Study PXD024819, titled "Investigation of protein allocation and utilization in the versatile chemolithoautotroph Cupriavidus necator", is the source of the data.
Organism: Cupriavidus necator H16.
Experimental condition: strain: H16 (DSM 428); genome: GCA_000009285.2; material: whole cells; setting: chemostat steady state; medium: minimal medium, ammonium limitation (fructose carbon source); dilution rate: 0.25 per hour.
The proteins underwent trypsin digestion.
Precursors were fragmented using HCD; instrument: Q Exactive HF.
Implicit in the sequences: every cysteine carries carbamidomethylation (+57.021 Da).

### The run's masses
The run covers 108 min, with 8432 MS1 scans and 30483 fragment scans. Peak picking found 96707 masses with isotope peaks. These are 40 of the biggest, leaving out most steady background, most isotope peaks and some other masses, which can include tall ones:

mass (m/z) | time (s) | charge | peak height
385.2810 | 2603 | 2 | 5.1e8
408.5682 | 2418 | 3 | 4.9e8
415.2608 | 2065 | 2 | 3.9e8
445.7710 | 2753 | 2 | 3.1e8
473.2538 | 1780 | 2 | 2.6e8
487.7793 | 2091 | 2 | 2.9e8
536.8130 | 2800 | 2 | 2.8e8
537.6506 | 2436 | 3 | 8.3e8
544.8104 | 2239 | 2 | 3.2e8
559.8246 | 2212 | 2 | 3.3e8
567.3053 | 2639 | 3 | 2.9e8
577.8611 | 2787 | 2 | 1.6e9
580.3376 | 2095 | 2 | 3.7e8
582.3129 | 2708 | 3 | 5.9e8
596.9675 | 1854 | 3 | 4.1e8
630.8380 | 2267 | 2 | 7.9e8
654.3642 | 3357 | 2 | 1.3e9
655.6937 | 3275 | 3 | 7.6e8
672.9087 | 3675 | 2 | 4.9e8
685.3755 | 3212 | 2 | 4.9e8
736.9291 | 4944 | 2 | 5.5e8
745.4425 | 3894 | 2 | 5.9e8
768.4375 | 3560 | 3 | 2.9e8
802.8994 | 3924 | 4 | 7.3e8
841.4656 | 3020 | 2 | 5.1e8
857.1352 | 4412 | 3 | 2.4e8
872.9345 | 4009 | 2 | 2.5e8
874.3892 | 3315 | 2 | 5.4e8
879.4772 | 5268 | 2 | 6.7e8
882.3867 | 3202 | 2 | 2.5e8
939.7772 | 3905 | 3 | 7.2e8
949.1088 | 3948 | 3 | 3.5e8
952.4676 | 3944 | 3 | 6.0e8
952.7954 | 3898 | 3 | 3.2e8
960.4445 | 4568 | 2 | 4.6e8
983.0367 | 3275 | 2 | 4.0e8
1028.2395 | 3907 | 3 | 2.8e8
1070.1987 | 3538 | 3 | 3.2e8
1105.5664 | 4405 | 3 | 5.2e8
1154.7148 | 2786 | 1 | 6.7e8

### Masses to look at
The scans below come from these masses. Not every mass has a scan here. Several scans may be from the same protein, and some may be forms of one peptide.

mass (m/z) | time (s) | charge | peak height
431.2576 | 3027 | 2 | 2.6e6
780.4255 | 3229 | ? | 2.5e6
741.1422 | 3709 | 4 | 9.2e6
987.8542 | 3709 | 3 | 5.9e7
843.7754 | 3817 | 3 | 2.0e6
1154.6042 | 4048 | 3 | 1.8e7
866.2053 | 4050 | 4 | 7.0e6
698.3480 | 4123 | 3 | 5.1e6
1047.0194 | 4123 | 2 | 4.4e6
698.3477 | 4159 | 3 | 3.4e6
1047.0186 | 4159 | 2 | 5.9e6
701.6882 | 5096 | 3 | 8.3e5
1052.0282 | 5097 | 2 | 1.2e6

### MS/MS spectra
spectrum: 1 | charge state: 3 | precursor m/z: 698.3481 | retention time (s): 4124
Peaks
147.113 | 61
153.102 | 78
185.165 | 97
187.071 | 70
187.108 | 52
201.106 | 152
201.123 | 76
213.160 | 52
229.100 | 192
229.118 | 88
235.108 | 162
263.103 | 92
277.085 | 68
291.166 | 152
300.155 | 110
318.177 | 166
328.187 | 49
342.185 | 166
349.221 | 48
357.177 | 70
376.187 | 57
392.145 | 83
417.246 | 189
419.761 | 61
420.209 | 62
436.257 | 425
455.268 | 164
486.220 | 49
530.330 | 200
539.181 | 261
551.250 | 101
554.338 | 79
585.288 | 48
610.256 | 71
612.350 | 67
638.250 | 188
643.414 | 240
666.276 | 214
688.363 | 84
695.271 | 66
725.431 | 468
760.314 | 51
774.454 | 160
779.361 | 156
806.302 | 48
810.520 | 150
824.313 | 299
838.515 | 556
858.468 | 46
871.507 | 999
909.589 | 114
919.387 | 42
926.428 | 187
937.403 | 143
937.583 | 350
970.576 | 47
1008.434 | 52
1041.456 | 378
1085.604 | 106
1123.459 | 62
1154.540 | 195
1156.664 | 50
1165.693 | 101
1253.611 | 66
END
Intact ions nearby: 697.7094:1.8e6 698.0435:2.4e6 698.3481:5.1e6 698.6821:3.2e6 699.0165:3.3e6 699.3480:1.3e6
Peak assignments:
  147.113 y1
  185.165 internal-LV-CO
  187.071 internal-GE
  201.106 internal-PM-CO
  213.160 internal-LV
  229.100 internal-PM
  235.108 a2
  263.103 b2
  277.085 internal-EM[+15.9949]
  300.155 internal-GEI
  318.177 y3
  342.185 internal-PMI
  392.145 b3
  417.246 y4
  436.257 y8^2
  455.268 internal-PMIL
  530.330 y5
  539.181 b4
  554.338 internal-PMILV
  610.256 a5
  638.250 b5
  643.414 y6
  695.271 b6
  760.314 b7-CH4SO
  774.454 y7
  806.302 b7-H2O
  824.313 b7
  871.507 y8
  919.387 b8-H2O
  937.403 b8
  970.576 y9
  1008.434 b9
  1085.604 y10
  1123.459 b10
Match: DFEM[+15.9949]VGEIADVPMILVGNK - 99%
Source protein: Probable extra-cytoplasmic solute receptor (H16_A0198, Q0KF71)
Probable co-eluting peptide: LRDLGGLIVIDFIDMESGK/3 at m/z 697.71, with y3 291.166, y4 420.209, y5 551.250, b6 612.350, y6 666.276, b7 725.431, y7 779.361, b8 838.515, y8 926.428, b9 937.583, y9 1041.456, y10 1154.540, b11 1165.693, y11 1253.611

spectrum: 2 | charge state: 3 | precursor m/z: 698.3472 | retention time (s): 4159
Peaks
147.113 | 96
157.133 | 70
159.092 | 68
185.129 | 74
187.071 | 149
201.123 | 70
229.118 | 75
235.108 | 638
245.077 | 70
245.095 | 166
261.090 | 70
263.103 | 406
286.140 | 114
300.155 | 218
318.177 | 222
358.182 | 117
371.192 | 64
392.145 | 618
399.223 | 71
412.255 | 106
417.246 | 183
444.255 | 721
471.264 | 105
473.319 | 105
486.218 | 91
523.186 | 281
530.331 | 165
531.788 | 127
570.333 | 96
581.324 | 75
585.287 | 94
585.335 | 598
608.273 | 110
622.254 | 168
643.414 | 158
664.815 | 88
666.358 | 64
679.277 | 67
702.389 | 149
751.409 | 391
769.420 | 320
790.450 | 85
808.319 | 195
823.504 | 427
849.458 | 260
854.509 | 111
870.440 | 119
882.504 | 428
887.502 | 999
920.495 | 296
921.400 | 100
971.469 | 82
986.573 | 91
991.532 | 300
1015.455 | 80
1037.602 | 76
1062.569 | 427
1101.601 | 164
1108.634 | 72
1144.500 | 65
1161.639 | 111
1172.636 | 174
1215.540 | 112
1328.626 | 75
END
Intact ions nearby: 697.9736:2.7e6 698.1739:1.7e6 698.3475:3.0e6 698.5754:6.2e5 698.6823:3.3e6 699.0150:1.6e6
Same precursor as scan 1. A modification may sit on another residue here, which would move the fragments between the two sites. Recurring here: scan 1's b2, b3, y1, y3, y4, y5 and y6.
Peak assignments:
  147.113 y1
  157.133 internal-IA-CO
  185.129 internal-IA
  187.071 internal-GE
  235.108 a2
  245.095 b2-H2O
  261.090 internal-EM
  263.103 b2
  286.140 internal-VGE
  300.155 internal-GEI
  318.177 y3
  358.182 internal-PM[+15.9949]I
  371.192 internal-GEIA
  392.145 b3
  399.223 internal-VGEI
  412.255 y8-CH4SO^2
  417.246 y4
  444.255 y8^2
  471.264 internal-PM[+15.9949]IL
  523.186 b4
  530.331 y5
  570.333 internal-PM[+15.9949]ILV
  622.254 b5
  643.414 y6
  679.277 b6
  790.450 y7
  808.319 b7
  823.504 y8-CH4SO
  887.502 y8
  921.400 b8
  986.573 y9
  1037.602 y10-CH4SO
  1101.601 y10
  1108.634 y11-CH4SO
  1172.636 y11
Match: DFEMVGEIADVPM[+15.9949]ILVGNK - 99%
Source protein: Probable extra-cytoplasmic solute receptor (H16_A0198, Q0KF71)

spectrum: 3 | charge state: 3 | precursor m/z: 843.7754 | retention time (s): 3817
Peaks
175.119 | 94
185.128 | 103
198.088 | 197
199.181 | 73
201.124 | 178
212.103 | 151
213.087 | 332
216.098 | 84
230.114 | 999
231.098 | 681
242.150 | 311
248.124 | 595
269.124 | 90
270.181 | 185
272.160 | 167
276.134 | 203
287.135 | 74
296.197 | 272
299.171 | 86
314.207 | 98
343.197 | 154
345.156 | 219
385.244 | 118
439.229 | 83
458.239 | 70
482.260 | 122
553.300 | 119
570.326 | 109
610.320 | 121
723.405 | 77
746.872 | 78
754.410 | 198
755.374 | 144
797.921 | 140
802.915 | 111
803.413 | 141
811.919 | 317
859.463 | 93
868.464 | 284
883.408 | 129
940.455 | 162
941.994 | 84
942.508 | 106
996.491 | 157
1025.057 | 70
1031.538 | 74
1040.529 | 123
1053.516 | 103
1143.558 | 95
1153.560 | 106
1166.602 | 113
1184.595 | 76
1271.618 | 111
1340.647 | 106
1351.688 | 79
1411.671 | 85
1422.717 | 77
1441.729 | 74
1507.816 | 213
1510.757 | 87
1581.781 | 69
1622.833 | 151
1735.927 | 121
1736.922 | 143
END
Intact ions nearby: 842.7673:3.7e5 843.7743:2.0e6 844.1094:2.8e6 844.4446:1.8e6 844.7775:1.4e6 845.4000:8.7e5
Peak assignments:
  185.128 internal-LA
  198.088 internal-QS-H2O
  201.124 b2
  216.098 internal-QS
  230.114 y2-H2O
  231.098 y2-NH3
  242.150 internal-IQ
  248.124 y2
  269.124 internal-QSA-H2O
  272.160 internal-SLA
  276.134 internal-FQ
  287.135 internal-QSA
  296.197 b3-H2O
  299.171 internal-LAN
  314.207 b3
  343.197 y3-H2O
  385.244 b4
  482.260 b5-NH3
  553.300 b6-NH3
  570.326 b6
  610.320 b7-NH3
  723.405 b8-NH3
  746.872 b16-NH3^2
  755.374 b16^2
  802.915 b17-H2O^2
  803.413 b17-NH3^2
  811.919 b17^2
  859.463 b18-H2O^2
  868.464 b18^2
  941.994 b19^2
  1040.529 b21-H2O^2
  1622.833 b17
  1735.927 b18
  1736.922 b18 M+1
Match: LSLANAGIGSASHLCGLLFQSAIQT - 90%
Source protein: Probable extra-cytoplasmic solute receptor (H16_A0198, Q0KF71)

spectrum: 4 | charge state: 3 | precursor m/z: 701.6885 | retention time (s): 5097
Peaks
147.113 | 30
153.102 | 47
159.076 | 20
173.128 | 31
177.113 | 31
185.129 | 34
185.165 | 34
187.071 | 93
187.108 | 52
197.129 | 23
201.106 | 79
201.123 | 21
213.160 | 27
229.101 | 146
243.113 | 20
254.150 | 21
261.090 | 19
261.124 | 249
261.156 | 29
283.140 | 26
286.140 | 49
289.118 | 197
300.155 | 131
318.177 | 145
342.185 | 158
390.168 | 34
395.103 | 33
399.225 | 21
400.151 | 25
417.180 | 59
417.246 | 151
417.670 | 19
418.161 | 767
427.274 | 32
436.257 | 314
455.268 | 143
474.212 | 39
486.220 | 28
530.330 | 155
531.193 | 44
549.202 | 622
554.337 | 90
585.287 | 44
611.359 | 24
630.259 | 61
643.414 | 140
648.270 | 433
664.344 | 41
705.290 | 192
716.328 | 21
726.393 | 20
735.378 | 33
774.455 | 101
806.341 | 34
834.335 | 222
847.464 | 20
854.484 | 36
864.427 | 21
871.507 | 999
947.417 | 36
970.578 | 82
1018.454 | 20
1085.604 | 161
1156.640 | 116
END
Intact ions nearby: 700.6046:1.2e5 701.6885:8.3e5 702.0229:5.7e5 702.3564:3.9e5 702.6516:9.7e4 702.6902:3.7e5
Against scan 1, this peptide measures about 10.02 Da heavier. The peaks in common include scan 1's y4, y5, y6, y7, y8, y8^2, y9 and y10. Shifted by that mass: scan 1's b4 to 549.202, b5 to 648.270, b6 to 705.290, b7 to 834.335, b8 to 947.417.
Peak assignments:
  147.113 y1
  159.076 internal-GE-CO
  185.129 internal-IA
  185.165 internal-LV-CO
  187.071 internal-GE
  197.129 internal-VP
  201.106 internal-PM-CO
  213.160 internal-LV
  229.101 internal-PM
  261.090 internal-EM
  261.124 a2
  261.156 y2
  286.140 internal-VGE
  289.118 b2
  300.155 internal-GEI
  318.177 y3
  342.185 internal-PMI
  390.168 a3
  399.225 internal-VGEI
  400.151 b3-H2O
  417.180 internal-EMVG
  417.246 y4
  418.161 b3
  436.257 y8^2
  455.268 internal-PMIL
  530.330 y5
  531.193 b4-H2O
  549.202 b4
  554.337 internal-PMILV
  611.359 internal-PMILVG
  630.259 b5-H2O
  643.414 y6
  648.270 b5
  705.290 b6
  774.455 y7
  806.341 a7
  834.335 b7
  854.484 y8-NH3
  871.507 y8
  947.417 b8
  970.578 y9
  1018.454 b9
  1085.604 y10
  1156.640 y11
Match: [+26.0157]-DFEMVGEIADVPMILVGNK - 90%
Source protein: Probable extra-cytoplasmic solute receptor (H16_A0198, Q0KF71)

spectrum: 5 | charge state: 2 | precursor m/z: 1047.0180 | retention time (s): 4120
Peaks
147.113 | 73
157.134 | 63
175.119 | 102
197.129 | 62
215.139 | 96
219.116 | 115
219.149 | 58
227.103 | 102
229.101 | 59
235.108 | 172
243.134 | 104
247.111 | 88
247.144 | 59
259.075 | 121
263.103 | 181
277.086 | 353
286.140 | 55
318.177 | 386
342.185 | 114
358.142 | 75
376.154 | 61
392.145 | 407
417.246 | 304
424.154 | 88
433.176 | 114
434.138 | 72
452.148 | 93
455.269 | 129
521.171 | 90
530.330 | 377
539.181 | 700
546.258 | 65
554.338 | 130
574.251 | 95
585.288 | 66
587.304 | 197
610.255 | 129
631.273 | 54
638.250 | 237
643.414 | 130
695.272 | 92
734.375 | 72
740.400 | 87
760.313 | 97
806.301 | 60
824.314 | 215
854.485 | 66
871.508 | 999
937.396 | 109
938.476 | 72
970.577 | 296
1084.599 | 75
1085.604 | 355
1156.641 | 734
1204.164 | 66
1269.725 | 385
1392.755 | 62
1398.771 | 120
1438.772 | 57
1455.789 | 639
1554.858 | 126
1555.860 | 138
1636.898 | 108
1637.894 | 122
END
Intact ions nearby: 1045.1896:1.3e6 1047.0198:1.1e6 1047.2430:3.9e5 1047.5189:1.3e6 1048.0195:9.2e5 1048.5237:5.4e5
Same neutral mass as scan 1, in a different charge state and at about the same time. Recurring here: scan 1's y1, y3, y4, y5, y6, y8, y9 and y10.
Peak assignments:
  147.113 y1
  197.129 internal-VP
  215.139 internal-EI-CO
  219.116 internal-M[+15.9949]V-CO
  229.101 internal-PM
  235.108 a2
  243.134 internal-EI
  247.111 internal-M[+15.9949]V
  259.075 internal-EM[+15.9949]-H2O
  263.103 b2
  277.086 internal-EM[+15.9949]
  286.140 internal-VGE
  318.177 y3
  342.185 internal-PMI
  358.142 internal-EM[+15.9949]V-H2O
  376.154 internal-EM[+15.9949]V
  392.145 b3
  417.246 y4
  424.154 internal-FEM[+15.9949]
  433.176 internal-EM[+15.9949]VG
  455.269 internal-PMIL
  521.171 b4-H2O
  530.330 y5
  539.181 b4
  554.338 internal-PMILV
  574.251 b5-CH4SO
  610.255 a5
  631.273 b6-CH4SO
  638.250 b5
  643.414 y6
  695.272 b6
  760.313 b7-CH4SO
  806.301 b7-H2O
  824.314 b7
  854.485 y8-NH3
  871.508 y8
  937.396 b8
  970.577 y9
  1085.604 y10
  1156.641 y11
  1269.725 y12
  1398.771 y13
  1438.772 y14-NH3
  1455.789 y14
  1554.858 y15
  1555.860 y15 M+1
  1637.894 y16-CH4SO
Match: DFEM[+15.9949]VGEIADVPMILVGNK - 99%
Source protein: Probable extra-cytoplasmic solute receptor (H16_A0198, Q0KF71)

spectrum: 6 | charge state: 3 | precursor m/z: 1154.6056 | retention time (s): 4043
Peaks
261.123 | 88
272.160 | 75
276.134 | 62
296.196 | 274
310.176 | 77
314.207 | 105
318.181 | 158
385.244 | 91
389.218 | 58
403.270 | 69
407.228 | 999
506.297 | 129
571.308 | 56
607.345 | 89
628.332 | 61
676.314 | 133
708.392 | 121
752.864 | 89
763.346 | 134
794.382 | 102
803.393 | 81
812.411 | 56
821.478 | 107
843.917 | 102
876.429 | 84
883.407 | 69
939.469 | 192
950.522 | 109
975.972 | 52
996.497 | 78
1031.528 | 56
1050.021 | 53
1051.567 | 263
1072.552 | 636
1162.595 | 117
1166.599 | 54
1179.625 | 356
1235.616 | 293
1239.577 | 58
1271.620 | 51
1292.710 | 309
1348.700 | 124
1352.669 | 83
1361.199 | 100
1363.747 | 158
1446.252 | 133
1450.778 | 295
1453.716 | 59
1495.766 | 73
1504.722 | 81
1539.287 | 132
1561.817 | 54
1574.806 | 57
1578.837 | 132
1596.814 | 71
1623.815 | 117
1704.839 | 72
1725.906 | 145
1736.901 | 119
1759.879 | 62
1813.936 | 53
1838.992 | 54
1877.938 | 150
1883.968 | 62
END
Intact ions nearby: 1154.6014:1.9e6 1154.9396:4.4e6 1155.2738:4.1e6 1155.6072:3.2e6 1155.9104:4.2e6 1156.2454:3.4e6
Peak assignments:
  261.123 internal-PY
  272.160 internal-SLA
  276.134 internal-FQ
  296.196 b3-H2O
  310.176 y2
  314.207 b3
  385.244 b4
  389.218 y3-H2O
  407.228 y3
  506.297 y4
  571.308 b6
  607.345 y5
  628.332 b7
  708.392 y6
  812.411 b17^2
  821.478 y7
  939.469 b11-NH3
  950.522 y8
  1051.567 y9
  1162.595 b13-H2O
  1179.625 y10
  1292.710 y11
  1361.199 y25^2
  1363.747 y12
  1446.252 y27^2
  1450.778 y13
  1453.716 b15
  1539.287 y29^2
  1561.817 y14-NH3
  1574.806 y30^2
  1578.837 y14
  1623.815 b17
  1725.906 y15
  1736.901 b18
  1838.992 y16
  1883.968 b19
Match: LSLAN[+0.9840]AGIGSASHLCGLLFQSAIQTELTTVPYK - 95%
Source protein: Probable extra-cytoplasmic solute receptor (H16_A0198, Q0KF71)

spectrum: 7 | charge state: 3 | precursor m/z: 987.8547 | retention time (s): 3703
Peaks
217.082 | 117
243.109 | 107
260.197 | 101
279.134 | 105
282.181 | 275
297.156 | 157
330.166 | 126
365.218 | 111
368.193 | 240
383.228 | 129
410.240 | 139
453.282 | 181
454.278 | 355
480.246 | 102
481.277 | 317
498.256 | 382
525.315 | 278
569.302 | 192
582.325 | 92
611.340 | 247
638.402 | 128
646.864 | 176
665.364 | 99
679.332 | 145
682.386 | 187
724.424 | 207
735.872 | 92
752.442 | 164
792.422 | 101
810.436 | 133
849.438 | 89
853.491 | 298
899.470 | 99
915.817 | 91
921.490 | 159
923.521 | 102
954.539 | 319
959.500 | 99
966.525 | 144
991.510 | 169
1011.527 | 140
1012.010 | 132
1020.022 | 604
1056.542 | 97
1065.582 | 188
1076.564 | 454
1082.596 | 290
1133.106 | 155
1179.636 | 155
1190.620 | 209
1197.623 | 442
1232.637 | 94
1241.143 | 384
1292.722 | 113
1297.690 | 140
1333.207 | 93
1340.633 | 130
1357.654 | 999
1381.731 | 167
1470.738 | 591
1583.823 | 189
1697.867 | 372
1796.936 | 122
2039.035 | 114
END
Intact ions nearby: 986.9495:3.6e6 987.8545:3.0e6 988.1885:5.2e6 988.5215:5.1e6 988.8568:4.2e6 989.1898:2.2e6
Peak assignments:
  217.082 internal-TD
  243.109 internal-GGQ
  260.197 y2
  282.181 internal-PAL
  297.156 b4
  330.166 internal-LTD
  368.193 b5
  383.228 internal-PALT
  453.282 a6
  454.278 y4
  481.277 b6
  498.256 internal-PALTD
  525.315 y5
  582.325 b7
  611.340 internal-PALTDI
  638.402 y6
  679.332 y12^2
  735.872 y13^2
  752.442 y7
  792.422 y14^2
  810.436 b9
  849.438 y15^2
  853.491 y8
  921.490 y26^3
  923.521 b10
  954.539 y9
  991.510 y18^2
  1020.022 y19^2
  1076.564 y20^2
  1082.596 y10
  1133.106 y21^2
  1190.620 y22^2
  1197.623 y11
  1232.637 y23-NH3^2
  1241.143 y23^2
  1297.690 y24^2
  1333.207 y25^2
  1340.633 y12-NH3
  1357.654 y12
  1381.731 y26^2
  1470.738 y13
  1583.823 y14
  1697.867 y15
  1796.936 y16
  2039.035 y19
Match: GAAPALTDILGGQVNLLCDQTTNLAGHLK - 99%
Source protein: Probable extra-cytoplasmic solute receptor (H16_A0198, Q0KF71)

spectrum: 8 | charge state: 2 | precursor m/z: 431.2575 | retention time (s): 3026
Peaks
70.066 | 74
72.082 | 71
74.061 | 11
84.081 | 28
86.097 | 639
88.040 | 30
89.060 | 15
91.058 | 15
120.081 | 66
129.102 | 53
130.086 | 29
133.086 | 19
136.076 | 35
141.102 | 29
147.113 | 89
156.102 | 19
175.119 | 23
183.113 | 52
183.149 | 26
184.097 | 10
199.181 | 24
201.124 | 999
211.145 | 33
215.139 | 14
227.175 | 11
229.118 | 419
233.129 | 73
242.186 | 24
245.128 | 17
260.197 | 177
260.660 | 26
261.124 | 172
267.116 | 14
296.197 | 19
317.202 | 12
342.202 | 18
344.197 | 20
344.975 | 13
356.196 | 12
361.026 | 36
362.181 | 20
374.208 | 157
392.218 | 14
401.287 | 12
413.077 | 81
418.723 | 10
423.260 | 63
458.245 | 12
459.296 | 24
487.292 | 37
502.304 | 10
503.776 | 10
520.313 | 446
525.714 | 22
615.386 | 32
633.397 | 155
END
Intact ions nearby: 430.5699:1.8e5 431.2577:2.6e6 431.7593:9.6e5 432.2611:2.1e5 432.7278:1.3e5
Peak assignments:
  70.066 imm(P)
  84.081 imm(K-NH3)
  86.097 imm(L/I)
  88.040 a1
  129.102 y1-H2O
  130.086 y1-NH3
  136.076 imm(Y)
  147.113 y1
  183.149 internal-LP-CO
  199.181 internal-LL-CO
  201.124 a2
  211.145 internal-LP
  227.175 internal-LL
  229.118 b2
  233.129 internal-PY-CO
  242.186 y2-H2O
  260.197 y2
  260.660 y4^2
  261.124 internal-PY
  317.202 y5^2
  342.202 b3
  374.208 internal-LPY
  423.260 y3
  487.292 internal-LLPY
  502.304 y4-H2O
  520.313 y4
  633.397 y5
Match: DLLPYLK - 65% / DLLPYIK - 35%
The I/L forms fit the peaks equally well.
Source protein: Probable extra-cytoplasmic solute receptor (H16_A0198, Q0KF71)

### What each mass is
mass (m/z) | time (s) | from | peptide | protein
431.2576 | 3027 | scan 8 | DLLPYLK (I or L uncertain) | Probable extra-cytoplasmic solute receptor (Q0KF71)
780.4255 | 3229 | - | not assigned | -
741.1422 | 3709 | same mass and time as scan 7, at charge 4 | GAAPALTDILGGQVNLLCDQTTNLAGHLK | Probable extra-cytoplasmic solute receptor (Q0KF71)
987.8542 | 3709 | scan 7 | GAAPALTDILGGQVNLLCDQTTNLAGHLK | Probable extra-cytoplasmic solute receptor (Q0KF71)
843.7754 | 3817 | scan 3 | LSLANAGIGSASHLCGLLFQSAIQT | Probable extra-cytoplasmic solute receptor (Q0KF71)
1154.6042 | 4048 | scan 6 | LSLAN[+0.9840]AGIGSASHLCGLLFQSAIQTELTTVPYK | Probable extra-cytoplasmic solute receptor (Q0KF71)
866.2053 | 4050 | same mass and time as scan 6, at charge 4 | LSLAN[+0.9840]AGIGSASHLCGLLFQSAIQTELTTVPYK | Probable extra-cytoplasmic solute receptor (Q0KF71)
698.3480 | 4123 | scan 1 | DFEM[+15.9949]VGEIADVPMILVGNK | Probable extra-cytoplasmic solute receptor (Q0KF71)
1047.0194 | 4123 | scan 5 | DFEM[+15.9949]VGEIADVPMILVGNK | Probable extra-cytoplasmic solute receptor (Q0KF71)
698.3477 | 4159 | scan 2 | DFEMVGEIADVPM[+15.9949]ILVGNK | Probable extra-cytoplasmic solute receptor (Q0KF71)
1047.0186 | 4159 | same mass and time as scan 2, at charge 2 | DFEMVGEIADVPM[+15.9949]ILVGNK | Probable extra-cytoplasmic solute receptor (Q0KF71)
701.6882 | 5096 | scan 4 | [+26.0157]-DFEMVGEIADVPMILVGNK | Probable extra-cytoplasmic solute receptor (Q0KF71)
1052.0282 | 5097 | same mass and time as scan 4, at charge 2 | [+26.0157]-DFEMVGEIADVPMILVGNK | Probable extra-cytoplasmic solute receptor (Q0KF71)

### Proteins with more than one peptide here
- Scans 1, 2, 3, 4, 5, 6, 7 and 8: 5 peptides of Probable extra-cytoplasmic solute receptor (H16_A0198, Q0KF71). These scans cover residues 116-134, 143-149 and 155-216 of its 328 residues.